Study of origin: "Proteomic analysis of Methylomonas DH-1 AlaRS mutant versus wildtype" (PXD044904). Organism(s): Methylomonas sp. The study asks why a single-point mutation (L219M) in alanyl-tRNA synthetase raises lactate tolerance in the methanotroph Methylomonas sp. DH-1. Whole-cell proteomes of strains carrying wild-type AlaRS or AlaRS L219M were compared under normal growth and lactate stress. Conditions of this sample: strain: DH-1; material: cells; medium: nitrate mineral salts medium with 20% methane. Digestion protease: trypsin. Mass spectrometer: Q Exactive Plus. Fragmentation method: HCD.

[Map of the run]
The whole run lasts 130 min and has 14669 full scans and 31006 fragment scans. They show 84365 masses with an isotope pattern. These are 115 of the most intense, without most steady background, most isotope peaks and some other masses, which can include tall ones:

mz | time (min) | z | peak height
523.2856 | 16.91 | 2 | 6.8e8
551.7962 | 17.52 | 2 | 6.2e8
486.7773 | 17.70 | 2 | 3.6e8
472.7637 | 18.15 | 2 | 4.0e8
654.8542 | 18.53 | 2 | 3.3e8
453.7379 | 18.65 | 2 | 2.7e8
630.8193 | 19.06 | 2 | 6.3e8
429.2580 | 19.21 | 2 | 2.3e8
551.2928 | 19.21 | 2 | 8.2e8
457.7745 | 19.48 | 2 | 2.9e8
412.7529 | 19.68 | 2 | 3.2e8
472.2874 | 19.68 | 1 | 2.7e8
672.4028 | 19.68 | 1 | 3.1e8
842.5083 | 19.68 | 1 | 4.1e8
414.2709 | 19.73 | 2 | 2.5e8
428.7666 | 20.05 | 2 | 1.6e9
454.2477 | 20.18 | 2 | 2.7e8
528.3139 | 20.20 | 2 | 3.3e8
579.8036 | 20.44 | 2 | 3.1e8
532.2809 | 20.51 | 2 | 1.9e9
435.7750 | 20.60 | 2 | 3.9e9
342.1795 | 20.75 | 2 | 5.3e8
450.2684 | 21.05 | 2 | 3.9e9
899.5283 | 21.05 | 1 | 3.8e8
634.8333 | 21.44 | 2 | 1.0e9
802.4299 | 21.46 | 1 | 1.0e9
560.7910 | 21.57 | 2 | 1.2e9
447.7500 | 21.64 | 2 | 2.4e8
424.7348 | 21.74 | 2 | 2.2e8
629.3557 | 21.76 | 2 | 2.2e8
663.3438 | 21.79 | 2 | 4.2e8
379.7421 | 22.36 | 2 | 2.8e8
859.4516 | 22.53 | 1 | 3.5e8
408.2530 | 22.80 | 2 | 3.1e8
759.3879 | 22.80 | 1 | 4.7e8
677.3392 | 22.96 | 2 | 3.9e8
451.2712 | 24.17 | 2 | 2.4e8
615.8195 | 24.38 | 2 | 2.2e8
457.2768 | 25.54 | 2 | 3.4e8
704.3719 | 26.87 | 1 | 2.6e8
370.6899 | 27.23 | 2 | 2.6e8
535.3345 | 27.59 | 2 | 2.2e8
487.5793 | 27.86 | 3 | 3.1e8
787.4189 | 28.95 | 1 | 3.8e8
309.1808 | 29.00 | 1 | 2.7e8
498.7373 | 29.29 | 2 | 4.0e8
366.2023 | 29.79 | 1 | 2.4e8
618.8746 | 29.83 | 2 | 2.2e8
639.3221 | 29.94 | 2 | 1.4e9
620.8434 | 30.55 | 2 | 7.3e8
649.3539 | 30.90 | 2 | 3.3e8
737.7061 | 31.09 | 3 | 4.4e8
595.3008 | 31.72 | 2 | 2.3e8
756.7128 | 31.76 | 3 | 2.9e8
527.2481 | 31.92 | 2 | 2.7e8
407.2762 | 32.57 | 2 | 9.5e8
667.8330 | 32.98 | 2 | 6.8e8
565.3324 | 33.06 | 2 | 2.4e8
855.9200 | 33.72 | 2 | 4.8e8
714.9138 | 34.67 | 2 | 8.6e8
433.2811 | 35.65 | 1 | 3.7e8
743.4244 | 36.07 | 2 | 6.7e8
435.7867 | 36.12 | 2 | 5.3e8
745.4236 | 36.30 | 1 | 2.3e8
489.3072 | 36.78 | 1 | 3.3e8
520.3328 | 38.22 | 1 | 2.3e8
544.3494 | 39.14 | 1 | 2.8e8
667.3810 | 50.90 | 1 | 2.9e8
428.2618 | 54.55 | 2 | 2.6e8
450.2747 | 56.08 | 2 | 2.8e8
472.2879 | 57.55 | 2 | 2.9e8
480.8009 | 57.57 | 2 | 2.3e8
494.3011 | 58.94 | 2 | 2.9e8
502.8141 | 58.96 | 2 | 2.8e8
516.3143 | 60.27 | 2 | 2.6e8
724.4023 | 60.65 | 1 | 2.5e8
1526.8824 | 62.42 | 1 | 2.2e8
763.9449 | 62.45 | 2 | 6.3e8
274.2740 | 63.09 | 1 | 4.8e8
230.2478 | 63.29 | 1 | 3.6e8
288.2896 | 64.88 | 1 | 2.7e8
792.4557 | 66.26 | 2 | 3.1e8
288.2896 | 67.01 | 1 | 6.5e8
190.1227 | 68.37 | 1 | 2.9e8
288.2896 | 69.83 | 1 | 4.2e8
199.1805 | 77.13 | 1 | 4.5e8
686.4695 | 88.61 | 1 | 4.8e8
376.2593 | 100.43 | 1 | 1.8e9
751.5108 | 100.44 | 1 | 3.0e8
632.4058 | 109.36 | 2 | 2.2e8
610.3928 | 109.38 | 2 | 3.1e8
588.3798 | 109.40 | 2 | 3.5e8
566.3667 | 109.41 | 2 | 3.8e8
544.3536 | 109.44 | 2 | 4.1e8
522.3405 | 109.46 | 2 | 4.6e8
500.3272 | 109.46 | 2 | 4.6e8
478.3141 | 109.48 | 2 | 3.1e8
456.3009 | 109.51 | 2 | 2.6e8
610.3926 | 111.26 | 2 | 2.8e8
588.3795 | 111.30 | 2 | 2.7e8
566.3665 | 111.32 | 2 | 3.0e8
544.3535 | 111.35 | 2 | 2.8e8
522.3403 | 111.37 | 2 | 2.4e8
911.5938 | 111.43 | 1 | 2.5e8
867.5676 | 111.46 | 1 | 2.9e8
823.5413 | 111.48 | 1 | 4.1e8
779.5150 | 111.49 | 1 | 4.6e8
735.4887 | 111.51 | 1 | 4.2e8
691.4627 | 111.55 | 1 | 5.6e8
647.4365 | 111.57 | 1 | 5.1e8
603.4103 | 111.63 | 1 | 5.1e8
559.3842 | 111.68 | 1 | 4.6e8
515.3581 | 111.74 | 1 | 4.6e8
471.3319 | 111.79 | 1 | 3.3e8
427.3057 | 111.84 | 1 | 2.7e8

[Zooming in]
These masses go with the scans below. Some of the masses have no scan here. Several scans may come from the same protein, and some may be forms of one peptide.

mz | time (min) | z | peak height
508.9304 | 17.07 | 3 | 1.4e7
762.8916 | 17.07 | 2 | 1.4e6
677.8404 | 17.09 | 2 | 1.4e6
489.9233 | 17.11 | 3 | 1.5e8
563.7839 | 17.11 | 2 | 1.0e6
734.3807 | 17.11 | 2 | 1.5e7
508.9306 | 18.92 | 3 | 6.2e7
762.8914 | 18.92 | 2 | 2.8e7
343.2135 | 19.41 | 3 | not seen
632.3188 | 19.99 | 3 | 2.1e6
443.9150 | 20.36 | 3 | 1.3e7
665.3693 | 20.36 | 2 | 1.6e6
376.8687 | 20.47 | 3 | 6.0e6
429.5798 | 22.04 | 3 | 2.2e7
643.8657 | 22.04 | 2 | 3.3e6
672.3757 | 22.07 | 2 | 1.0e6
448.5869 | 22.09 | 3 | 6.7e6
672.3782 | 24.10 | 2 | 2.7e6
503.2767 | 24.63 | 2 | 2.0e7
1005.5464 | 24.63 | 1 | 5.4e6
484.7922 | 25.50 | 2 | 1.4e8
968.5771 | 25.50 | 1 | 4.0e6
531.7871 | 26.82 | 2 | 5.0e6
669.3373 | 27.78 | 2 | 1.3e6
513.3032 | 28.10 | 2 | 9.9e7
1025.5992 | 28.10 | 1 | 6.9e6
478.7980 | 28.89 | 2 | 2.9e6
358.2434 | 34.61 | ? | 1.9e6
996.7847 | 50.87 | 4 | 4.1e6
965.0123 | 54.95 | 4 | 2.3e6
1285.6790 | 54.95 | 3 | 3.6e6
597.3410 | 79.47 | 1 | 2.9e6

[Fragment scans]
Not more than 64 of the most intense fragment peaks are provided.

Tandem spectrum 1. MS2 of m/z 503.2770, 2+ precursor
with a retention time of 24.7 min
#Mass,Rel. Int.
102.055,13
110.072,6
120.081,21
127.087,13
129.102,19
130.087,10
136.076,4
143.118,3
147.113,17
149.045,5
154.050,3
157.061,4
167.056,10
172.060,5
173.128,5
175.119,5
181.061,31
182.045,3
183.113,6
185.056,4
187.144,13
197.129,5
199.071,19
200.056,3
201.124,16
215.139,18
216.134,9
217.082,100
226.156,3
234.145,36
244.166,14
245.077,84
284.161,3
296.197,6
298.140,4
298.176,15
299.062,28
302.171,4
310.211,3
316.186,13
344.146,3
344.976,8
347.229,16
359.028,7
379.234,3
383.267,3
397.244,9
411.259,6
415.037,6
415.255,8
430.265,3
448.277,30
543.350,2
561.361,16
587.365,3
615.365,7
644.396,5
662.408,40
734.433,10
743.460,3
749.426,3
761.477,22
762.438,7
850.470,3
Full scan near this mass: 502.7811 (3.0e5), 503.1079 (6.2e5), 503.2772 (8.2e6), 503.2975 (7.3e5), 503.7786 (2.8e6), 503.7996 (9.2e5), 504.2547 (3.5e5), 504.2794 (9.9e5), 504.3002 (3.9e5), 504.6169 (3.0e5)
Peaks accounted for:
y1 147.113
y2 234.145
y3 347.229
y4 448.277
y5 561.361
y6 662.408
y7 761.477
b2 245.077
b3 344.146
y1-H2O 129.102
y1-NH3 130.087
y2-H2O 216.134
y4-H2O 430.265
y5-H2O 543.350
y6-H2O 644.396
y7-H2O 743.460
a2 217.082
int. VT-CO 173.128
int. VT-H2O 183.113
int. TL-CO 187.144
int. TL-H2O 197.129
int. VT 201.124
int. TL 215.139
int. TLS-H2O 284.161
int. TLT-H2O 298.176
int. TLS 302.171
int. TLT 316.186
int. VTLT 415.255
Imm-E 102.055
Likeliest peptide: DEVTLTLSK
Assignment confidence: high
From: DNA-directed RNA polymerase subunit alpha (rpoA, A0A291INK6, Methylomonas koyamae)

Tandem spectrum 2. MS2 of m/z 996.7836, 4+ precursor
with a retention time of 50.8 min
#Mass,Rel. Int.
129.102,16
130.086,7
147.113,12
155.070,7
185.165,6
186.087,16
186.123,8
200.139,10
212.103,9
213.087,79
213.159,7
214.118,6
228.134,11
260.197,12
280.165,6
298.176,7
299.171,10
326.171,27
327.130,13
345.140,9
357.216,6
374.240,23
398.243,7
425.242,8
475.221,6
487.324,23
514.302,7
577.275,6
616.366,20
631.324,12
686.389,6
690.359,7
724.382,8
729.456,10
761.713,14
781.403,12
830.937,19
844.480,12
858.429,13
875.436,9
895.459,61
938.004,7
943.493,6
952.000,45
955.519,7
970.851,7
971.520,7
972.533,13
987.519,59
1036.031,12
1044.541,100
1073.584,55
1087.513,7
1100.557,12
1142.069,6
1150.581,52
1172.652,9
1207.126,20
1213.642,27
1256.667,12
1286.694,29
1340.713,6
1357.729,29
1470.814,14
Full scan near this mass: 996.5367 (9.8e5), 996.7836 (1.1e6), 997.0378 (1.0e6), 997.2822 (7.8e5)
Peaks accounted for:
y1 147.113
y2 260.197
y3 374.240
y4 487.324
y5 616.366
y6 729.456
y7 844.480
y8 972.533
y9 1073.584
y10 1172.652
y11 1286.694
y12 1357.729
y13 1470.814
b2 186.123
b6 514.302
b8 686.389
b10 858.429
b11 971.520
b12 1100.557
b13 1213.642
b15++ 724.382
b16++ 781.403
b17++ 830.937
b18++ 895.459
b19++ 952.000
b20++ 987.519
b21++ 1044.541
b23++ 1150.581
b24++ 1207.126
b25++ 1256.667
y1-H2O 129.102
y1-NH3 130.086
y3-NH3 357.216
y8-NH3 955.519
y12-NH3 1340.713
b7-H2O++ 299.171
b19-NH3++ 943.493
b21-NH3++ 1036.031
b23-NH3++ 1142.069
int. LV-CO 185.165
int. AN 186.087
int. LN-CO 200.139
int. NP 212.103
int. PD 213.087
int. LV 213.159
int. NV 214.118
int. LN 228.134
int. PDL 326.171
int. NPD 327.130
int. TQD 345.140
int. VIAN 398.243
int. PDLV 425.242
int. PHNVE 577.275
int. PHNVEI 690.359
Likeliest peptide: KGAGTVTAGDIELPHNVEIANPDLVIANVTQDIELNIK selected as M+2
Assignment confidence: high
From: DNA-directed RNA polymerase subunit alpha (rpoA, A0A291INK6, Methylomonas koyamae)

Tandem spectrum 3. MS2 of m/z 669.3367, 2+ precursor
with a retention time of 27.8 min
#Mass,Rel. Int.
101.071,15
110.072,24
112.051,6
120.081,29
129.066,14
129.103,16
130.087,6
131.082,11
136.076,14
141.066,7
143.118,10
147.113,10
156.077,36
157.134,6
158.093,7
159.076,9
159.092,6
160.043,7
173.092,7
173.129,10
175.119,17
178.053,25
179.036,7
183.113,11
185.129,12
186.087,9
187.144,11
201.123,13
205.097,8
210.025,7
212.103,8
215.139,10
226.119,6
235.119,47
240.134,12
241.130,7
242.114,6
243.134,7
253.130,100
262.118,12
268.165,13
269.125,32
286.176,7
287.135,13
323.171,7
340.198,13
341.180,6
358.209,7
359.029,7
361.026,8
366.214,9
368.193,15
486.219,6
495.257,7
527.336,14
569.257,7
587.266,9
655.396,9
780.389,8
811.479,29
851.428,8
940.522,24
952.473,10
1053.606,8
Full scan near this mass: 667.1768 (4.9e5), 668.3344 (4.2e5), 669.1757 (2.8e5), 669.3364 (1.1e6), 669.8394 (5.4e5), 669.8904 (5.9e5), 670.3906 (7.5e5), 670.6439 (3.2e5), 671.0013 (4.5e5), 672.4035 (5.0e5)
Peaks accounted for:
y1 156.077
y2 253.130
y3 366.214
y4 495.257
y7 780.389
y8 851.428
y9 952.473
b2 129.066
b3 186.087
b4 287.135
y2-H2O 235.119
b4-H2O 269.125
b5-H2O 368.193
a2 101.071
a3 158.093
Imm-H 110.072
Likeliest peptide: GAGTVTAGDIELPH
Assignment confidence: high
From: DNA-directed RNA polymerase subunit alpha (rpoA, A0A291INK6, Methylomonas koyamae)

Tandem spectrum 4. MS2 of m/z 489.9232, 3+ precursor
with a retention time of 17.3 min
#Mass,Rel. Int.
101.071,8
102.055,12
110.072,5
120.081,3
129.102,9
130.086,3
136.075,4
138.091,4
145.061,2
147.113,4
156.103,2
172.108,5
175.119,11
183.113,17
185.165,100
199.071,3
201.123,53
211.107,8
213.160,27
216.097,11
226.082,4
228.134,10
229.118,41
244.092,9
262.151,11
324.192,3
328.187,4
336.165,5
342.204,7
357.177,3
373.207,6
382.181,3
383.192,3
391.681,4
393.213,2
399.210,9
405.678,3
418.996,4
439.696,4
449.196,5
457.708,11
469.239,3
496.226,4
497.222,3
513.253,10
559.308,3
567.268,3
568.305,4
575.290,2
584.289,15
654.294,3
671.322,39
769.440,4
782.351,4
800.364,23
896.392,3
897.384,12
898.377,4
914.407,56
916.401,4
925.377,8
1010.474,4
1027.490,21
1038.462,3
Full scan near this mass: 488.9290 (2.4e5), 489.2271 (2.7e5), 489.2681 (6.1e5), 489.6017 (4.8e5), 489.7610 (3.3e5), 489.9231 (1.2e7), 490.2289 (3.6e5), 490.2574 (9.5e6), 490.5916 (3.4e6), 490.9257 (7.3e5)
Peaks accounted for:
y1 175.119
y2 262.151
y3 399.210
y4 513.253
y5 584.289
y6 671.322
y6++ 336.165
y7 800.364
y8 914.407
y8++ 457.708
y9 1027.490
b2 213.160
b3 342.204
y3-NH3 382.181
y4-NH3 496.226
y5-NH3 567.268
y6-NH3 654.294
y7-H2O 782.351
y7-H2O++ 391.681
y8-H2O 896.392
y8-NH3 897.384
y8-NH3++ 449.196
y9-NH3 1010.474
b3-H2O 324.192
a2 185.165
int. VE-CO 201.123
int. VE-H2O 211.107
int. NE-CO 216.097
int. NE-H2O 226.082
int. IN 228.134
int. VE 229.118
int. NE 244.092
int. VEV 328.187
int. INE 357.177
Imm-E 102.055
Imm-H 110.072
Likeliest peptide: LVEVINESANHSR
Assignment confidence: high
From: DNA-directed RNA polymerase subunit alpha (rpoA, A0A291INK6, Methylomonas koyamae)

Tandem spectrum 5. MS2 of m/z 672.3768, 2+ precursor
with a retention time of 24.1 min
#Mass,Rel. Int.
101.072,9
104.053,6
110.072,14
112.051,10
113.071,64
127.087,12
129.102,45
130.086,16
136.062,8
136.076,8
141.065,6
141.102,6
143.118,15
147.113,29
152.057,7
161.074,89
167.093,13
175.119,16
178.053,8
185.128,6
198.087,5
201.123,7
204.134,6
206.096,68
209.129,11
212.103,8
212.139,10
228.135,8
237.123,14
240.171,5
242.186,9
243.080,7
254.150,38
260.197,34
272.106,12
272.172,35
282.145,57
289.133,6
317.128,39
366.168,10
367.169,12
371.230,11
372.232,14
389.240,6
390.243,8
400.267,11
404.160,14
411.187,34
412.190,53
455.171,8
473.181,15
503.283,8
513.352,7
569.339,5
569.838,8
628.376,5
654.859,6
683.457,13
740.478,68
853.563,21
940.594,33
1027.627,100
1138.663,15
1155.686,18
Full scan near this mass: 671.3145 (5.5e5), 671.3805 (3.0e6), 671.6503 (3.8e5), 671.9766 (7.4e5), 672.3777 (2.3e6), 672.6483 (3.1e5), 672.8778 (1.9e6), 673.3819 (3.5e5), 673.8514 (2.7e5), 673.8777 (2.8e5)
Peaks accounted for:
y1 175.119
y2 272.172
y3 400.267
y4 513.352
y6 683.457
y7 740.478
y8 853.563
y9 940.594
y10 1027.627
y11 1155.686
b2 317.128
b3 404.160
y11-NH3 1138.663
y11-H2O++ 569.339
y11-NH3++ 569.838
b4-H2O 473.181
a1 161.074
a2 289.133
int. SI 201.123
int. IGG 228.135
int. LK 242.186
Imm-Q 101.072
Imm-M 104.053
Likeliest peptide: (+57.02)-MQSSIGGLLKPR
Assignment confidence: medium
Not ruled out: M(+57.02)QSSIGGLLKPR (very low)
Localization is not certain.
From: DNA-directed RNA polymerase subunit alpha (rpoA, A0A291INK6, Methylomonas koyamae)

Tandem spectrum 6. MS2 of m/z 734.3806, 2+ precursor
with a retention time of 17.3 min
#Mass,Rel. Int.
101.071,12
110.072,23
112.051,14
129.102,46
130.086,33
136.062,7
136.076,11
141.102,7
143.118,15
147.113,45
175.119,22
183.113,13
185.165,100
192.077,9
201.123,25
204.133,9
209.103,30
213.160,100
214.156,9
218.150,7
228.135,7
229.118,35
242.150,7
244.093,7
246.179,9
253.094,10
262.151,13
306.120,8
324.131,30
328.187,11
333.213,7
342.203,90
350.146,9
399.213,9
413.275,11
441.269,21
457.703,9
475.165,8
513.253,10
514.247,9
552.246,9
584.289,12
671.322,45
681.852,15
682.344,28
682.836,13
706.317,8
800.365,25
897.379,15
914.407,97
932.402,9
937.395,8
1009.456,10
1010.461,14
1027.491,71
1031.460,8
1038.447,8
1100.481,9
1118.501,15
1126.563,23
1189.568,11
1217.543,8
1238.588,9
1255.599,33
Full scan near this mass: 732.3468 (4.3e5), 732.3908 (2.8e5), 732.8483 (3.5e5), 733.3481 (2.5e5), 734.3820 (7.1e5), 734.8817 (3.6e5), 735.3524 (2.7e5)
Same neutral mass as scan 4, in a different charge state and at about the same time. The peaks in common include that scan's y3, y4, y5, y6, y7, y8, y8++ and y9.
Peaks accounted for:
y1 175.119
y2 262.151
y3 399.213
y4 513.253
y5 584.289
y6 671.322
y7 800.365
y8 914.407
y8++ 457.703
y9 1027.491
y9++ 514.247
y10 1126.563
y11 1255.599
b2 213.160
b3 342.203
b4 441.269
y8-NH3 897.379
y9-NH3 1010.461
a2 185.165
a4 413.275
int. VE-CO 201.123
int. IN 228.135
int. VE 229.118
int. NE 244.093
int. VEV 328.187
Imm-H 110.072
Likeliest peptide: LVEVINESANHSR
Assignment confidence: high
From: DNA-directed RNA polymerase subunit alpha (rpoA, A0A291INK6, Methylomonas koyamae)

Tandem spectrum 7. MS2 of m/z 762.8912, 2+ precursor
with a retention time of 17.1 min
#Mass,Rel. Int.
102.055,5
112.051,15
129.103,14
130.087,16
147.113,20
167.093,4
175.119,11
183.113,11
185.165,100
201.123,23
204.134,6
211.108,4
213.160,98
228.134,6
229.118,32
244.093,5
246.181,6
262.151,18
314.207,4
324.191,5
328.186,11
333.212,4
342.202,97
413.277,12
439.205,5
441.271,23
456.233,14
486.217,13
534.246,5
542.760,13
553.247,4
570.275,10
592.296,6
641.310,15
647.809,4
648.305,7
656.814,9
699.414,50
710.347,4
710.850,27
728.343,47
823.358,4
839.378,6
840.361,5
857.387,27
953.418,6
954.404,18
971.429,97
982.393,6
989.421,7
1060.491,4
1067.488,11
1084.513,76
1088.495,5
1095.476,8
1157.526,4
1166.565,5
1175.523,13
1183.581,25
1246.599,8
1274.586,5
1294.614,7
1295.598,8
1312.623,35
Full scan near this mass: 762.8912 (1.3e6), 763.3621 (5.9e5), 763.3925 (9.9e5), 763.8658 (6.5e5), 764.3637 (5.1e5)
Against scan 4, the neutral mass is about 57.02 Da heavier. The peaks in common include scan 4's b2, b3, y1 and y2. Moved by the same mass: that scan's y3 to 456.233, y4 to 570.275, y5 to 641.310, y6 to 728.343, y7 to 857.387.
Peaks accounted for:
y1 175.119
y2 262.151
y3 456.233
y4 570.275
y5 641.310
y6 728.343
y7 857.387
y8 971.429
y8++ 486.217
y9 1084.513
y9++ 542.760
y10 1183.581
y10++ 592.296
y11 1312.623
y11++ 656.814
b2 213.160
b3 342.202
b4 441.271
y3-NH3 439.205
y4-NH3 553.247
y7-H2O 839.378
y7-NH3 840.361
y8-H2O 953.418
y8-NH3 954.404
y9-NH3 1067.488
y9-NH3++ 534.246
y10-NH3 1166.565
y11-H2O 1294.614
y11-NH3 1295.598
y11-H2O++ 647.809
y11-NH3++ 648.305
b3-H2O 324.191
b11-NH3 1246.599
a2 185.165
a3 314.207
a4 413.277
int. VE-CO 201.123
int. VE-H2O 211.108
int. IN 228.134
int. VE 229.118
int. NE 244.093
int. VEV 328.186
Imm-E 102.055
Likeliest peptide: LVEVINESANH(+57.02)SR
Assignment confidence: fairly high
From: DNA-directed RNA polymerase subunit alpha (rpoA, A0A291INK6, Methylomonas koyamae)

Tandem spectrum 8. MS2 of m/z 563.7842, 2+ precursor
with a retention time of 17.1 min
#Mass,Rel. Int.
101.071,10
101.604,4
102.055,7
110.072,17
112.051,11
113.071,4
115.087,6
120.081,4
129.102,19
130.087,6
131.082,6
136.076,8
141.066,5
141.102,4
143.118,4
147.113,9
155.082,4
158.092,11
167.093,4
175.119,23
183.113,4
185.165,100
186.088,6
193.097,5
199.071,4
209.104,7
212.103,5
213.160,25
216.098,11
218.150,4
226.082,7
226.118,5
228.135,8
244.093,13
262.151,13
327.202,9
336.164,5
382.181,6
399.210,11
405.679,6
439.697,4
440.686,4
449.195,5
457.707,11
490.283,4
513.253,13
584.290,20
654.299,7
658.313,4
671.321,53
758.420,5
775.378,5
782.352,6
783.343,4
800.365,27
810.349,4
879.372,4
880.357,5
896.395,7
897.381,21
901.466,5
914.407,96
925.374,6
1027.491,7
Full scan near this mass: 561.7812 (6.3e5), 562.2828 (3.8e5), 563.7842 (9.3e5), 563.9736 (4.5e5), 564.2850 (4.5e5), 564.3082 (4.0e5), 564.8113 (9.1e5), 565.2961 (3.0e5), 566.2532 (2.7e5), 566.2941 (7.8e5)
Compared with scan 6, this peptide measures about 341.19 Da lighter. The two peak together, so the shorter may have broken off the longer in the ion source. Shared peaks include scan 6's y3, y4, y5, y6, y7, y8, y8++ and y9.
Peaks accounted for:
y1 175.119
y2 262.151
y3 399.210
y4 513.253
y5 584.290
y6 671.321
y6++ 336.164
y7 800.365
y8 914.407
y8++ 457.707
y9 1027.491
b2 213.160
b3 327.202
y1-NH3 158.092
y3-NH3 382.181
y6-NH3 654.299
y7-H2O 782.352
y7-NH3 783.343
y8-H2O 896.395
y8-NH3 897.381
y8-NH3++ 449.195
a2 185.165
int. AN 186.088
int. NE-CO 216.098
int. NE-H2O 226.082
int. IN 228.135
int. NE 244.093
Imm-E 102.055
Imm-H 110.072
Likeliest peptide: VINESANHSR
Assignment confidence: high
From: DNA-directed RNA polymerase subunit alpha (rpoA, A0A291INK6, Methylomonas koyamae)

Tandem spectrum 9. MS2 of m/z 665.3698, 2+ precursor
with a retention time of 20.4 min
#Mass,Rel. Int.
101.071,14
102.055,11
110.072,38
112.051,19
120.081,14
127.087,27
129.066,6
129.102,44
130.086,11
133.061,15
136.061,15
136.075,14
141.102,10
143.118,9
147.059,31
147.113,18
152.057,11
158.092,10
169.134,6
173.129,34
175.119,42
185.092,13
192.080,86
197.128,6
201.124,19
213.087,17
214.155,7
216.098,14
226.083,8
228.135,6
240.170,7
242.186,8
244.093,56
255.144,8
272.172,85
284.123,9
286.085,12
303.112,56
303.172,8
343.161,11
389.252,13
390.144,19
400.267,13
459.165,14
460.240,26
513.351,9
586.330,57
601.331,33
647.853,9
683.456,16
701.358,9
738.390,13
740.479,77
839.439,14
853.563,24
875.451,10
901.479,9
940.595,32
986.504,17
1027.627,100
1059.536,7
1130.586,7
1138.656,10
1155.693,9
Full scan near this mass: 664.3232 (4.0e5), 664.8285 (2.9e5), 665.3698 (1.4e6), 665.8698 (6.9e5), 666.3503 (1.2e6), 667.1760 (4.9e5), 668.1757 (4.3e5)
Peaks accounted for:
y1 175.119
y2 272.172
y3 400.267
y4 513.351
y6 683.456
y7 740.479
y8 853.563
y9 940.595
y10 1027.627
y11 1155.693
b2 303.112
b3 390.144
y1-NH3 158.092
y2-NH3 255.144
y11-NH3 1138.656
b2-NH3 286.085
b4-H2O 459.165
a1 147.059
int. SI-CO 173.129
int. SI 201.124
int. QS 216.098
int. IGG 228.135
int. LK 242.186
Imm-Q 101.071
Likeliest peptide: (+43.01)-MQSSIGGLLKPR
Assignment confidence: fairly high
From: DNA-directed RNA polymerase subunit alpha (rpoA, A0A291INK6, Methylomonas koyamae)

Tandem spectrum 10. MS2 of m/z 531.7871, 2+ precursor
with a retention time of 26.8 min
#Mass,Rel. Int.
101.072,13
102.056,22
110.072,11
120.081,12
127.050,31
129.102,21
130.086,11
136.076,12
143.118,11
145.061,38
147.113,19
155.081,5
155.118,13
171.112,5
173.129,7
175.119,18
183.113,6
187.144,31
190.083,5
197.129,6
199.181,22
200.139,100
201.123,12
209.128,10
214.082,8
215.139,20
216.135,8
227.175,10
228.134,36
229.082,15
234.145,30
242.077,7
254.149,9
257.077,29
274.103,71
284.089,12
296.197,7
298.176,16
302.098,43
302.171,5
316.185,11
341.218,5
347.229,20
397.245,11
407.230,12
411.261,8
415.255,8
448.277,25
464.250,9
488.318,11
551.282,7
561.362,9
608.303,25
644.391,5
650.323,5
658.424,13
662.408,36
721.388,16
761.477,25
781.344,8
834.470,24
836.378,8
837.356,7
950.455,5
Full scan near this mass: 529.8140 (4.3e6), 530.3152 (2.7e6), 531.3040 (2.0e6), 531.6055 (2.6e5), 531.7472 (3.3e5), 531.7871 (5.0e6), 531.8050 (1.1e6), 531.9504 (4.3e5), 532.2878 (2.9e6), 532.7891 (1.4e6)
Peaks accounted for:
y1 147.113
y2 234.145
y3 347.229
y4 448.277
y5 561.362
y6 662.408
y7 761.477
b2 302.098
y1-H2O 129.102
y1-NH3 130.086
y2-H2O 216.135
b2-H2O 284.089
a1 145.061
a2 274.103
int. TLT-H2O 298.176
int. TLS 302.171
int. TLT 316.185
int. VTLT 415.255
Imm-E 102.056
Likeliest peptide: (+57.02)-DEVTLTLSK
Assignment confidence: low
Not ruled out: DE(+57.02)VTLTLSK (very low); D(+57.02)EVTLTLSK (very low)
Localization is not certain.
From: DNA-directed RNA polymerase subunit alpha (rpoA, A0A291INK6, Methylomonas koyamae), if the peptide is right

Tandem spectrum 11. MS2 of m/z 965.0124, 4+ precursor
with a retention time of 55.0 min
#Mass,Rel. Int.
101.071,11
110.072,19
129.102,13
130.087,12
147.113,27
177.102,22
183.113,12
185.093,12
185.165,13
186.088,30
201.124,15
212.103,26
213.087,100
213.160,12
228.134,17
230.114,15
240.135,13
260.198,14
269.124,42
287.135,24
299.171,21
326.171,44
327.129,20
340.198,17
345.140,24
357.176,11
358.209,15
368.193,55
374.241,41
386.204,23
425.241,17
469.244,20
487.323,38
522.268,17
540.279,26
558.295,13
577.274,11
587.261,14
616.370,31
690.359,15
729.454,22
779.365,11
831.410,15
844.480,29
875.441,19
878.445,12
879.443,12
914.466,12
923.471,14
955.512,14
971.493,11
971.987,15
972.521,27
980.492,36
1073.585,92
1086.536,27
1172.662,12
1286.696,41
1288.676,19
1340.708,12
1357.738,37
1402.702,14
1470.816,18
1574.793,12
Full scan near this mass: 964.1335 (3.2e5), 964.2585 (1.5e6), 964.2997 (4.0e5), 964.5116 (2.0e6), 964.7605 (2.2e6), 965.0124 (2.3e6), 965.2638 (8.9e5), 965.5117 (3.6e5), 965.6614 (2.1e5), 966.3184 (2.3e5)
Peaks accounted for:
y1 147.113
y2 260.198
y3 374.241
y4 487.323
y5 616.370
y6 729.454
y7 844.480
y9 1073.585
y10 1172.662
y11 1286.696
y12 1357.738
y13 1470.816
b3 186.088
b4 287.135
b5 386.204
b7 558.295
b17++ 831.410
b19++ 923.471
b20++ 980.492
b22++ 1086.536
y1-H2O 129.102
y1-NH3 130.087
y8-NH3 955.512
y12-NH3 1340.708
b4-H2O 269.124
b5-H2O 368.193
b6-H2O 469.244
b7-H2O 540.279
b18-NH3++ 879.443
b19-H2O++ 914.466
b20-H2O++ 971.493
b20-NH3++ 971.987
a2 101.071
a5 358.209
int. TV-H2O 183.113
int. PD-CO 185.093
int. LV-CO 185.165
int. TV 201.124
int. NP 212.103
int. PD 213.087
int. LV 213.160
int. LN 228.134
int. TQ 230.114
int. IAN 299.171
int. PDL 326.171
int. NPD 327.129
int. TQD 345.140
int. QDI 357.176
int. PDLV 425.241
int. PHNVE 577.274
int. PHNVEI 690.359
Imm-H 110.072
Likeliest peptide: GAGTVTAGDIELPHNVEIANPDLVIANVTQDIELNIK selected as M+3
Assignment confidence: high
From: DNA-directed RNA polymerase subunit alpha (rpoA, A0A291INK6, Methylomonas koyamae)

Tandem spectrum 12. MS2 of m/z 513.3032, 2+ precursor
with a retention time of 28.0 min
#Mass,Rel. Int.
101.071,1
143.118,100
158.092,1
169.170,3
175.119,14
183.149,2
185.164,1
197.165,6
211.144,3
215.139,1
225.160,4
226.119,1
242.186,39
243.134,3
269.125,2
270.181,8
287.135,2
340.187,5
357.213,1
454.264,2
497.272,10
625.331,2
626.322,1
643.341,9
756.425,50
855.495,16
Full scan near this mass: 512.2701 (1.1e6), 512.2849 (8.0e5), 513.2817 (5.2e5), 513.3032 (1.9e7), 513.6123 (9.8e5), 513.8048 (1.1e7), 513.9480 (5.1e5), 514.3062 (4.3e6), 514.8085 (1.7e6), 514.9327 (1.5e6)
Peaks accounted for:
y1 175.119
y5 643.341
y6 756.425
y7 855.495
b2 270.181
y1-NH3 158.092
y2-NH3 287.135
y4-NH3 497.272
y5-H2O 625.331
a1 143.118
a2 242.186
int. PL-CO 183.149
int. PL 211.144
int. IE-CO 215.139
int. IE 243.134
int. IEP 340.187
Likeliest peptide: (+57.02)-IVIEPLER
Assignment confidence: fairly high
From: DNA-directed RNA polymerase subunit alpha (rpoA, A0A291INK6, Methylomonas koyamae)

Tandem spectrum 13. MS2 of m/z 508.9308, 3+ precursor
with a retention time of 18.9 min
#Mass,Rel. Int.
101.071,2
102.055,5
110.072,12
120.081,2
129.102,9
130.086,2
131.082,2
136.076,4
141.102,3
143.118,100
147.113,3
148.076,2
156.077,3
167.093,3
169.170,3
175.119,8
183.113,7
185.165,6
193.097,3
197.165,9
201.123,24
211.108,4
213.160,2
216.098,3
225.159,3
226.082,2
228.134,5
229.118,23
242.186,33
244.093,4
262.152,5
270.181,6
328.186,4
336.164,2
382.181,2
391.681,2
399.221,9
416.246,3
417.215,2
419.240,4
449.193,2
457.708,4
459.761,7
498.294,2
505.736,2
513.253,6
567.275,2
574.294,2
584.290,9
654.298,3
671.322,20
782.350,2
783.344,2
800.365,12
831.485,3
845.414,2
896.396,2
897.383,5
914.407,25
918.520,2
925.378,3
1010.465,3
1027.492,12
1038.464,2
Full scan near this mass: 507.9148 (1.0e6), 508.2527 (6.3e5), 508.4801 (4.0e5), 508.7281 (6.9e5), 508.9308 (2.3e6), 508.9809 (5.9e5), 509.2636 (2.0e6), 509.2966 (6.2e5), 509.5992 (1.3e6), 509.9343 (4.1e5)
Compared with scan 4, this peptide measures about 57.02 Da heavier. The peaks in common include that scan's y4, y5, y6, y6++, y7, y8, y8++ and y9. Moved by the same mass: scan 4's b2 to 270.181, b3 to 399.221.
Peaks accounted for:
y1 175.119
y2 262.152
y4 513.253
y5 584.290
y6 671.322
y6++ 336.164
y7 800.365
y8 914.407
y8++ 457.708
y9 1027.492
b2 270.181
b3 399.221
b4 498.294
y3-NH3 382.181
y6-NH3 654.298
y7-H2O 782.350
y7-NH3 783.344
y7-H2O++ 391.681
y8-H2O 896.396
y8-NH3 897.383
y8-NH3++ 449.193
y9-NH3 1010.465
y9-NH3++ 505.736
a1 143.118
a2 242.186
int. VI-CO 185.165
int. VE-CO 201.123
int. VE-H2O 211.108
int. VI 213.160
int. NE-CO 216.098
int. NE-H2O 226.082
int. IN 228.134
int. VE 229.118
int. NE 244.093
int. VEV 328.186
Imm-E 102.055
Imm-H 110.072
Likeliest peptide: (+57.02)-LVEVINESANHSR
Assignment confidence: medium
From: DNA-directed RNA polymerase subunit alpha (rpoA, A0A291INK6, Methylomonas koyamae), if the peptide is right

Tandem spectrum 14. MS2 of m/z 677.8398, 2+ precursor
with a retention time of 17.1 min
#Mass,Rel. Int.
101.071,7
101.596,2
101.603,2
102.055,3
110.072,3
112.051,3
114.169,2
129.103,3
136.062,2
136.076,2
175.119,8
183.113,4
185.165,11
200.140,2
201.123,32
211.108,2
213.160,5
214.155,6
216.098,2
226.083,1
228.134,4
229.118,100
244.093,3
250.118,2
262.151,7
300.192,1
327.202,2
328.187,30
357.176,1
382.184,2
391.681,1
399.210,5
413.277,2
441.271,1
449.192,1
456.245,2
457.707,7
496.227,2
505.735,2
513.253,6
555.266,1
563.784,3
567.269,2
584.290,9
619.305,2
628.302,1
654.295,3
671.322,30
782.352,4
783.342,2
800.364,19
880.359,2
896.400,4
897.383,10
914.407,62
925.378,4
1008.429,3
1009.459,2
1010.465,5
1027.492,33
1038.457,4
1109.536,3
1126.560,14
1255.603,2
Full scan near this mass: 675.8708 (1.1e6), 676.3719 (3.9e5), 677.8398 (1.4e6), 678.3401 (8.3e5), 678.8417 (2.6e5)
Against scan 6, the neutral mass is about 113.08 Da lighter. The two peak together, so the shorter may have broken off the longer in the ion source. Shared peaks include scan 6's y5, y6, y7, y8, y8++, y9, y10 and y11. Shifted by that mass: scan 6's b3 to 229.118 (b2 here), b4 to 328.187 (b3 here).
Peaks accounted for:
y1 175.119
y2 262.151
y3 399.210
y4 513.253
y5 584.290
y6 671.322
y7 800.364
y8 914.407
y8++ 457.707
y9 1027.492
y10 1126.560
y10++ 563.784
y11 1255.603
y11++ 628.302
b2 229.118
b3 328.187
b4 441.271
y3-NH3 382.184
y4-NH3 496.227
y5-NH3 567.269
y6-NH3 654.295
y7-H2O 782.352
y7-NH3 783.342
y7-H2O++ 391.681
y8-H2O 896.400
y8-NH3 897.383
y8-NH3++ 449.192
y9-NH3 1010.465
y9-NH3++ 505.735
y10-NH3 1109.536
y10-NH3++ 555.266
y11-H2O++ 619.305
b2-H2O 211.108
a2 201.123
a3 300.192
a4 413.277
int. VI-CO 185.165
int. IN-CO 200.140
int. VI 213.160
int. NE-CO 216.098
int. NE-H2O 226.083
int. IN 228.134
int. NE 244.093
int. VIN 327.202
int. INE 357.176
int. EVIN 456.245
Imm-E 102.055
Imm-H 110.072
Likeliest peptide: VEVINESANHSR
Assignment confidence: high
From: DNA-directed RNA polymerase subunit alpha (rpoA, A0A291INK6, Methylomonas koyamae)

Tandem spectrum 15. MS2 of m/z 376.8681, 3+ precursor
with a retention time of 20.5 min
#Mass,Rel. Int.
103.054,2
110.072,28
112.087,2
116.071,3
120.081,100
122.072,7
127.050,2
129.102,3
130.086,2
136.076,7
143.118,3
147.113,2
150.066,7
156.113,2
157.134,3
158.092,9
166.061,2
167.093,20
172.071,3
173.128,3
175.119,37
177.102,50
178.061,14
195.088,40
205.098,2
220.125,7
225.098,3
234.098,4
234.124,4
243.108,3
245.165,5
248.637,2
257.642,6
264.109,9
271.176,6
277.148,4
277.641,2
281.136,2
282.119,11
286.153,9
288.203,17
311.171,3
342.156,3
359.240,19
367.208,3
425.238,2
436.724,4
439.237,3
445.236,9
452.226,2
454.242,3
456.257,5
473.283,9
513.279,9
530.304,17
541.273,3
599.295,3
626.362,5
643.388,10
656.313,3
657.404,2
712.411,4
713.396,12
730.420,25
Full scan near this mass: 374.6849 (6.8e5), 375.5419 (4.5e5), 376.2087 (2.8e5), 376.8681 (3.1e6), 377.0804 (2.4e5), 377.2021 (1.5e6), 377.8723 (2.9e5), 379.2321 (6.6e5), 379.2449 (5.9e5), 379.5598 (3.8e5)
Peaks accounted for:
y1 175.119
y2 288.203
y3 359.240
y4 473.283
y5 530.304
y6 643.388
y7 730.420
b2 205.098
b6 599.295
b7 656.313
y1-NH3 158.092
y2-NH3 271.176
y4-NH3 456.257
y5-NH3 513.279
y6-NH3 626.362
y7-H2O 712.411
y7-NH3 713.396
y8-H2O++ 425.238
y9-NH3++ 454.242
a2 177.102
a3 234.124
int. GH-CO 167.093
int. GN 172.071
int. GH 195.088
int. HS 225.098
int. GNA 243.108
int. GHS-H2O 264.109
int. GHS 282.119
int. FGH 342.156
Imm-H 110.072
Imm-R-NH3 112.087
Imm-F 120.081
Likeliest peptide: GFGHSLGNALR
Assignment confidence: high
From: DNA-directed RNA polymerase subunit alpha (rpoA, A0A291INK6, Methylomonas koyamae)

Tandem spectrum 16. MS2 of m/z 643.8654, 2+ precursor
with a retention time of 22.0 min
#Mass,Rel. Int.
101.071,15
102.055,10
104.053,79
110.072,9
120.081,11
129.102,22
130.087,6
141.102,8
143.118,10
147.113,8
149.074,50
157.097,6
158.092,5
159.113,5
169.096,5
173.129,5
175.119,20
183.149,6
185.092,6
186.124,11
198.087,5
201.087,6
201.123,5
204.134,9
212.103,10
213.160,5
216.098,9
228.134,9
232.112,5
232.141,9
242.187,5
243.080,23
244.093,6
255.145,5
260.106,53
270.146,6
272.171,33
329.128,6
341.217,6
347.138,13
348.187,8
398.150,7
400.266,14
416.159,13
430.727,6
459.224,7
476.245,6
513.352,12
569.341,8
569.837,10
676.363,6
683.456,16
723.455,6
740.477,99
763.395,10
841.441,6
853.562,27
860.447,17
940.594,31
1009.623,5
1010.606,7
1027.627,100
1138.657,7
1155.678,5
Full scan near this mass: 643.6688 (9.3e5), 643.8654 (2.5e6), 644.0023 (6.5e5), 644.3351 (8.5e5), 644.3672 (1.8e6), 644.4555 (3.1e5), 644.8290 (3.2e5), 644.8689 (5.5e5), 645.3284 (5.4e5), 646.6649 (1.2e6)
Relative to scan 9, the neutral mass is about 43.01 Da lighter. The peaks in common include that scan's y3, y4, y6, y7, y8, y9, y10 and y11. Moved by the same mass: that scan's b2 to 260.106, b3 to 347.138.
Peaks accounted for:
y1 175.119
y2 272.171
y3 400.266
y4 513.352
y6 683.456
y7 740.477
y8 853.562
y9 940.594
y10 1027.627
y11 1155.678
b2 260.106
b3 347.138
y1-NH3 158.092
y2-NH3 255.145
y7-NH3 723.455
y10-H2O 1009.623
y10-NH3 1010.606
y11-NH3 1138.657
y11-H2O++ 569.341
y11-NH3++ 569.837
b2-NH3 243.080
b3-H2O 329.128
b4-H2O 416.159
a2 232.112
int. SI-CO 173.129
int. QS-H2O 198.087
int. SI 201.123
int. QS 216.098
int. IGG 228.134
int. LK 242.187
int. IGGL 341.217
Imm-Q 101.071
Imm-M 104.053
Likeliest peptide: MQSSIGGLLKPR
Assignment confidence: high
From: DNA-directed RNA polymerase subunit alpha (rpoA, A0A291INK6, Methylomonas koyamae)

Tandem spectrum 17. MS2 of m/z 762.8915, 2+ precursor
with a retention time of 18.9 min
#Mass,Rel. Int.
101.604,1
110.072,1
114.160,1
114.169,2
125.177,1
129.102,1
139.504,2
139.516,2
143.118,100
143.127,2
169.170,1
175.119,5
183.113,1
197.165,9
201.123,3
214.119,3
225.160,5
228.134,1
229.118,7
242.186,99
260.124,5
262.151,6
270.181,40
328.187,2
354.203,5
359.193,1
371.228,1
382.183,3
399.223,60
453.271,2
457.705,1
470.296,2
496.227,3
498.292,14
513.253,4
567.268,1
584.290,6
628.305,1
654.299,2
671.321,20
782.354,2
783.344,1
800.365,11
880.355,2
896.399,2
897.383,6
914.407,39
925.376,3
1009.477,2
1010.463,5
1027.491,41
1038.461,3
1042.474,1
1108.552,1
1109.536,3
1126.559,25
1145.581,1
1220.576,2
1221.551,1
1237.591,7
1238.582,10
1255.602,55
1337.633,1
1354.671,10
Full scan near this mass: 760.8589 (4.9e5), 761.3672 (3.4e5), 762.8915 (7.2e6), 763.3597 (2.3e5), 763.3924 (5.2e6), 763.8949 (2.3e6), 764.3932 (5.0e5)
Against scan 4, this peptide measures about 57.02 Da heavier. The peaks in common include scan 4's y2, y4, y5, y6, y7, y8, y8++ and y9. Shifted by that mass: scan 4's b2 to 270.181, b3 to 399.223.
Peaks accounted for:
y1 175.119
y2 262.151
y4 513.253
y5 584.290
y6 671.321
y7 800.365
y8 914.407
y8++ 457.705
y9 1027.491
y11 1255.602
y11++ 628.305
y12 1354.671
b2 270.181
b3 399.223
b4 498.292
y3-NH3 382.183
y4-NH3 496.227
y5-NH3 567.268
y6-NH3 654.299
y7-H2O 782.354
y7-NH3 783.344
y8-H2O 896.399
y8-NH3 897.383
y9-H2O 1009.477
y9-NH3 1010.463
y11-H2O 1237.591
y11-NH3 1238.582
y12-NH3 1337.633
a1 143.118
a2 242.186
a3 371.228
a4 470.296
int. VE-CO 201.123
int. IN 228.134
int. VE 229.118
int. VEV 328.187
Imm-H 110.072
Likeliest peptide: (+57.02)-LVEVINESANHSR
Assignment confidence: fairly high
From: DNA-directed RNA polymerase subunit alpha (rpoA, A0A291INK6, Methylomonas koyamae)

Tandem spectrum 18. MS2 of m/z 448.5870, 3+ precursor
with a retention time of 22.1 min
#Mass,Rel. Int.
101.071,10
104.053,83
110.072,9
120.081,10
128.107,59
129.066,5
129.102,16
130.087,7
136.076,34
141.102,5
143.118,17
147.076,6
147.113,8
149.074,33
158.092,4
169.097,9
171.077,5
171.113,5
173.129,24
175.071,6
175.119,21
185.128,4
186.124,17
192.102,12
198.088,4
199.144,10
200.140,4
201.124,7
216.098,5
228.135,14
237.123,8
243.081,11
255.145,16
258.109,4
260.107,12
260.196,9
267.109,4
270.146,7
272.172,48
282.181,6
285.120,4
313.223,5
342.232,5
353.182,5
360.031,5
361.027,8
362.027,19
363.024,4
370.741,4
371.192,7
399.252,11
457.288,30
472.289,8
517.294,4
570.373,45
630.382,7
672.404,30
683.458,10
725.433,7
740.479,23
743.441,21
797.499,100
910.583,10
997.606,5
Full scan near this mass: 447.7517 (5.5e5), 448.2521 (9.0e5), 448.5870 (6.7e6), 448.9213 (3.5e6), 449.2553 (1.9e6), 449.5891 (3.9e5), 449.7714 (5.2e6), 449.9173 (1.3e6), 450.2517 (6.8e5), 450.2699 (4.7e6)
Compared with scan 16, the neutral mass is about 57.02 Da heavier. Recurring here: that scan's b2, y1 and y2. Moved by the same mass: that scan's y3 to 457.288, y4 to 570.373, y6 to 740.479, y7 to 797.499, y8 to 910.583.
Peaks accounted for:
y1 175.119
y2 272.172
y3 457.288
y4 570.373
y5 683.458
y5++ 342.232
y6 740.479
y6++ 370.741
y7 797.499
y7++ 399.252
y8 910.583
y9 997.606
b2 260.107
y1-NH3 158.092
y2-NH3 255.145
b2-NH3 243.081
int. IG-CO 143.118
int. SS-CO 147.076
int. IG 171.113
int. SI-CO 173.129
int. SS 175.071
int. QS-H2O 198.088
int. SI 201.124
int. QS 216.098
int. IGG 228.135
Imm-Q 101.071
Imm-M 104.053
Likeliest peptide: MQSSIGGLLK(+57.02)PR
Assignment confidence: fairly high
From: DNA-directed RNA polymerase subunit alpha (rpoA, A0A291INK6, Methylomonas koyamae)

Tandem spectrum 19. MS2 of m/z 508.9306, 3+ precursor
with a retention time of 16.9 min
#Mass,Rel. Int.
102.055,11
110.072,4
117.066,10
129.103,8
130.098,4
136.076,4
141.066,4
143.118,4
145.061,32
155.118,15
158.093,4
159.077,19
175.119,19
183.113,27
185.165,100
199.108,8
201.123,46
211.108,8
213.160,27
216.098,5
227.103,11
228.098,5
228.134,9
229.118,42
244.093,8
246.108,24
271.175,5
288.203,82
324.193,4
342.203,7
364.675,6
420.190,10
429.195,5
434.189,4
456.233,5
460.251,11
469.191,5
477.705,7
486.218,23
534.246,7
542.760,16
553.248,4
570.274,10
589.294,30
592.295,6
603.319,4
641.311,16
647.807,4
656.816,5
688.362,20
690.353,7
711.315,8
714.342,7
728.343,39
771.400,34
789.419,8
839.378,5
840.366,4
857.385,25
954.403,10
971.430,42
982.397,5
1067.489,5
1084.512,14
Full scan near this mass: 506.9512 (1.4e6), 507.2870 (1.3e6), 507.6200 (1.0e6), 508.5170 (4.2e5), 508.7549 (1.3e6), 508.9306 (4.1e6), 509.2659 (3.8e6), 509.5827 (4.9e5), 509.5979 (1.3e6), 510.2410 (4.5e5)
Same neutral mass as scan 7, in a different charge state and at about the same time. The peaks in common include that scan's y6, y7, y8, y8++, y9, y9++, y10++ and y11++.
Peaks accounted for:
y1 175.119
y3 456.233
y4 570.274
y5 641.311
y6 728.343
y6++ 364.675
y7 857.385
y7++ 429.195
y8 971.430
y8++ 486.218
y9 1084.512
y9++ 542.760
y10++ 592.295
y11++ 656.816
b2 213.160
b3 342.203
y1-NH3 158.093
y4-NH3 553.248
y6-NH3 711.315
y7-H2O 839.378
y7-NH3 840.366
y7-H2O++ 420.190
y8-NH3 954.403
y8-NH3++ 477.705
y9-NH3 1067.489
y9-NH3++ 534.246
y11-H2O++ 647.807
b3-H2O 324.193
a2 185.165
int. SA-H2O 141.066
int. SA 159.077
int. VE-CO 201.123
int. VE-H2O 211.108
int. NE-CO 216.098
int. IN 228.134
int. VE 229.118
int. NE 244.093
Imm-E 102.055
Imm-H 110.072
Likeliest peptide: LVEVINESANH(+57.02)SR
Assignment confidence: medium
From: DNA-directed RNA polymerase subunit alpha (rpoA, A0A291INK6, Methylomonas koyamae), if the peptide is right

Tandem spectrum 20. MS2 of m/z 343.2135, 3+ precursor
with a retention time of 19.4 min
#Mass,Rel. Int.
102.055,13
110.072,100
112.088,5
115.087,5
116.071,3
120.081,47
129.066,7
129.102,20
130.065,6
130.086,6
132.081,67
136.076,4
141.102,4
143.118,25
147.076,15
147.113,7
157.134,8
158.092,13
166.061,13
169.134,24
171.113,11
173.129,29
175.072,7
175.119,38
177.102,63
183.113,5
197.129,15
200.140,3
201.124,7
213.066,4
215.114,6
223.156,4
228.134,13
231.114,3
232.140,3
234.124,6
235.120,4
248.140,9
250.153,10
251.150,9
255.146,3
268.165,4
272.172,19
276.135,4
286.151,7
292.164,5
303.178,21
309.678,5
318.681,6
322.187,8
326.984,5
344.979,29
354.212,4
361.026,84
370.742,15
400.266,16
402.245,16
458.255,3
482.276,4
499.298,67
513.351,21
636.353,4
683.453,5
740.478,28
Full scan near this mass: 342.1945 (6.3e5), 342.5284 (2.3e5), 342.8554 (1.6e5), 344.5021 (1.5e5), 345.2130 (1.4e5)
Against scan 16, this peptide measures about 259.10 Da lighter. Shared peaks include that scan's y1, y2, y3, y4, y6 and y7.
Peaks accounted for:
y1 175.119
y2 272.172
y3 400.266
y4 513.351
y6 683.453
y7 740.478
y7++ 370.742
b2 175.072
y1-NH3 158.092
y2-NH3 255.146
a2 147.076
Imm-R-NH3 112.088
Likeliest peptide: SSIGGLLKPR
Assignment confidence: high
From: DNA-directed RNA polymerase subunit alpha (rpoA, A0A291INK6, Methylomonas koyamae)

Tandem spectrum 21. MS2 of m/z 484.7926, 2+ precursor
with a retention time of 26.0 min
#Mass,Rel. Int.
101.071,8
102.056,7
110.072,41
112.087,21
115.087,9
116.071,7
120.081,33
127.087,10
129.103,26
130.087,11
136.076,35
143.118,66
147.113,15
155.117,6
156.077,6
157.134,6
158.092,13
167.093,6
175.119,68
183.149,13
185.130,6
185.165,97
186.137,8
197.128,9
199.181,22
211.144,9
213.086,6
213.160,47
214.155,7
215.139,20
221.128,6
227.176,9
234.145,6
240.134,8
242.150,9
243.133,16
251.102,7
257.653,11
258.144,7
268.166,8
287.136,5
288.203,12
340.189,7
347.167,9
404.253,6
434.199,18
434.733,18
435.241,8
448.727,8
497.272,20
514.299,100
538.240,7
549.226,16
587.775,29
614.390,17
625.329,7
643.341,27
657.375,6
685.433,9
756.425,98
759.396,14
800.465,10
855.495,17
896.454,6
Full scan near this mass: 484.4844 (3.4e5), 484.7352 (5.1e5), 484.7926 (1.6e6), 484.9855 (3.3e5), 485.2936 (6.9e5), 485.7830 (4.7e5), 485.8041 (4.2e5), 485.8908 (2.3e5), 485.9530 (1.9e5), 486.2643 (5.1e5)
Relative to scan 12, this peptide measures about 57.02 Da lighter. The peaks in common include scan 12's y1, y5, y6 and y7. Moved by the same mass: scan 12's b2 to 213.160.
Peaks accounted for:
y1 175.119
y4 514.299
y4++ 257.653
y5 643.341
y6 756.425
y7 855.495
b2 213.160
y1-NH3 158.092
y2-NH3 287.136
y4-NH3 497.272
y5-H2O 625.329
a2 185.165
int. PL-CO 183.149
int. PL 211.144
int. IE-CO 215.139
int. IE 243.133
int. IEP 340.189
Imm-E 102.056
Imm-R-NH3 112.087
Likeliest peptide: IVIEPLER
Assignment confidence: high
From: DNA-directed RNA polymerase subunit alpha (rpoA, A0A291INK6, Methylomonas koyamae)

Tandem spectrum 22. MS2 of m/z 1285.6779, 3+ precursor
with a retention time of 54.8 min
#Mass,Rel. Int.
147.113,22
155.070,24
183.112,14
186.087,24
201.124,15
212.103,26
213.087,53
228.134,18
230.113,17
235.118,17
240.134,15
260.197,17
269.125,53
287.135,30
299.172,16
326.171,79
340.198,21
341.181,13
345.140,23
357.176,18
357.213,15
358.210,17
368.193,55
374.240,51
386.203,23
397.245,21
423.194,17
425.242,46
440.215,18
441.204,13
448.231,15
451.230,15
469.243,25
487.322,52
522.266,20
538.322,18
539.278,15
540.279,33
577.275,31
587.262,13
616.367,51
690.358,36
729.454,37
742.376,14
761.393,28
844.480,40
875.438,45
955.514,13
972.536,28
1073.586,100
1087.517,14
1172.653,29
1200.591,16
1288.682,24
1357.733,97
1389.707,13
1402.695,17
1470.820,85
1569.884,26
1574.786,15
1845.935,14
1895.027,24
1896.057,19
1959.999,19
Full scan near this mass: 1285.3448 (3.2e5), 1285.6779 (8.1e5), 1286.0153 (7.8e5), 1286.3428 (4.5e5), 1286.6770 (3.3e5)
Peaks accounted for:
y1 147.113
y2 260.197
y3 374.240
y4 487.322
y5 616.367
y6 729.454
y7 844.480
y8 972.536
y9 1073.586
y10 1172.653
y12 1357.733
y13 1470.820
y14 1569.884
b3 186.087
b4 287.135
b5 386.203
b19 1845.935
y3-NH3 357.213
y8-NH3 955.514
b4-H2O 269.125
b5-H2O 368.193
b6-H2O 469.243
b7-H2O 540.279
a5 358.210
int. TV-H2O 183.112
int. TV 201.124
int. NP 212.103
int. PD 213.087
int. LN 228.134
int. TQ 230.113
int. PH 235.118
int. IAN 299.172
int. PDL 326.171
int. TQD 345.140
int. QDI 357.176
int. PDLV 425.242
int. NPDL 440.215
int. PHNV 448.231
int. PDLVI 538.322
int. PHNVE 577.275
int. PHNVEI 690.358
Likeliest peptide: GAGTVTAGDIELPHNVEIANPDLVIANVTQDIELNIK selected as M+1
Assignment confidence: high
From: DNA-directed RNA polymerase subunit alpha (rpoA, A0A291INK6, Methylomonas koyamae)

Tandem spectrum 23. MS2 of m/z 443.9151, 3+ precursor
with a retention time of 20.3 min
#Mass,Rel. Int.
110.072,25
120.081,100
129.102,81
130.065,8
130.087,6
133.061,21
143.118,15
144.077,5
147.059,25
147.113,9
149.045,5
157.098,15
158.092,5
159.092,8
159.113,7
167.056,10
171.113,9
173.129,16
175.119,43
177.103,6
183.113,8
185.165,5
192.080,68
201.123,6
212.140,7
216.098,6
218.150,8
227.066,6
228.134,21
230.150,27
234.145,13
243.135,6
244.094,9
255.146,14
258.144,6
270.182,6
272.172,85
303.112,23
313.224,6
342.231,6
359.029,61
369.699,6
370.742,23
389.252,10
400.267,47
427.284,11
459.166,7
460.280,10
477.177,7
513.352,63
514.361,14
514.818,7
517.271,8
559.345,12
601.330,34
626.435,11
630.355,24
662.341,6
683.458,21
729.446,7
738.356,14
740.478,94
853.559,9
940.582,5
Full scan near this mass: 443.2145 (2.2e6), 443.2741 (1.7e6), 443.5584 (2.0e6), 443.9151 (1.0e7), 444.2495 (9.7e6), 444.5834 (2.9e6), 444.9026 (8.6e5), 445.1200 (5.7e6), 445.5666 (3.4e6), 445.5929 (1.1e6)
The same neutral mass as scan 9, in a different charge state and at about the same time. Recurring here: that scan's b2, y1, y2, y3, y4, y6, y7 and y8.
Peaks accounted for:
y1 175.119
y2 272.172
y3 400.267
y4 513.352
y5 626.435
y6 683.458
y6++ 342.231
y7 740.478
y7++ 370.742
y8 853.559
y8++ 427.284
b2 303.112
b4 477.177
y1-NH3 158.092
y2-NH3 255.146
b4-H2O 459.166
a1 147.059
int. IGG 228.134
int. SIG 258.144
Likeliest peptide: (+43.01)-MQSSIGGLLKPR
Assignment confidence: fairly high
From: DNA-directed RNA polymerase subunit alpha (rpoA, A0A291INK6, Methylomonas koyamae)

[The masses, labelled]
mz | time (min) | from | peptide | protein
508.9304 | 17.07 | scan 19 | LVEVINESANH(+57.02)SR (uncertain) | rpoA, if the peptide is right
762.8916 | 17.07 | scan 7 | LVEVINESANH(+57.02)SR | rpoA
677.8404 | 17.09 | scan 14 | VEVINESANHSR | rpoA
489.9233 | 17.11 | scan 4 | LVEVINESANHSR | rpoA
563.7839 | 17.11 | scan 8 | VINESANHSR | rpoA
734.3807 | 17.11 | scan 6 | LVEVINESANHSR | rpoA
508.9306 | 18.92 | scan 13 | (+57.02)-LVEVINESANHSR (uncertain) | rpoA, if the peptide is right
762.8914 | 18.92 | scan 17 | (+57.02)-LVEVINESANHSR | rpoA
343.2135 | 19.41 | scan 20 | SSIGGLLKPR | rpoA
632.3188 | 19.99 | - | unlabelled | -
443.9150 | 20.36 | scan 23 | (+43.01)-MQSSIGGLLKPR | rpoA
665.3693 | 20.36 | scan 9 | (+43.01)-MQSSIGGLLKPR | rpoA
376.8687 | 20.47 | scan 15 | GFGHSLGNALR | rpoA
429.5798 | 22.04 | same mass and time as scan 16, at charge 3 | MQSSIGGLLKPR | rpoA
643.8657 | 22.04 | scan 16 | MQSSIGGLLKPR | rpoA
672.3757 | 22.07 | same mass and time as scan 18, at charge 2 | MQSSIGGLLK(+57.02)PR | rpoA
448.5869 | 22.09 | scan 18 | MQSSIGGLLK(+57.02)PR | rpoA
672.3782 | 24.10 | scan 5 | (+57.02)-MQSSIGGLLKPR (site uncertain) | rpoA
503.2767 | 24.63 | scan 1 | DEVTLTLSK | rpoA
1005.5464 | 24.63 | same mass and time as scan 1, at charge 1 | DEVTLTLSK | rpoA
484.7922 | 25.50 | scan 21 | IVIEPLER | rpoA
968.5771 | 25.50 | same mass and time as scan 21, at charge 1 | IVIEPLER | rpoA
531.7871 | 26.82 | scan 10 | (+57.02)-DEVTLTLSK (only a guess) | rpoA, if the peptide is right
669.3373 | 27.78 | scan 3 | GAGTVTAGDIELPH | rpoA
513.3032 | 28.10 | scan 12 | (+57.02)-IVIEPLER | rpoA
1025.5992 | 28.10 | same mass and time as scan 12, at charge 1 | (+57.02)-IVIEPLER | rpoA
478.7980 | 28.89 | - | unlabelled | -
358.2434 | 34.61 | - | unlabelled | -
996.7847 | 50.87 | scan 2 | KGAGTVTAGDIELPHNVEIANPDLVIANVTQDIELNIK selected as M+2 | rpoA
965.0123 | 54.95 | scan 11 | GAGTVTAGDIELPHNVEIANPDLVIANVTQDIELNIK selected as M+3 | rpoA
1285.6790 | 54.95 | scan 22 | GAGTVTAGDIELPHNVEIANPDLVIANVTQDIELNIK selected as M+1 | rpoA
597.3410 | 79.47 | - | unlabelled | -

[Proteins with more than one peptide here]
- Scans 1, 2, 3, 4, 5, 6, 7, 8, 9, 11, 12, 14, 15, 16, 17, 18, 20, 21, 22 and 23: 11 peptides of DNA-directed RNA polymerase subunit alpha (rpoA, A0A291INK6, Methylomonas koyamae). These scans cover residues 1-44 and 96-142 of its 335 residues. Scans 10, 13 and 19 may belong here too.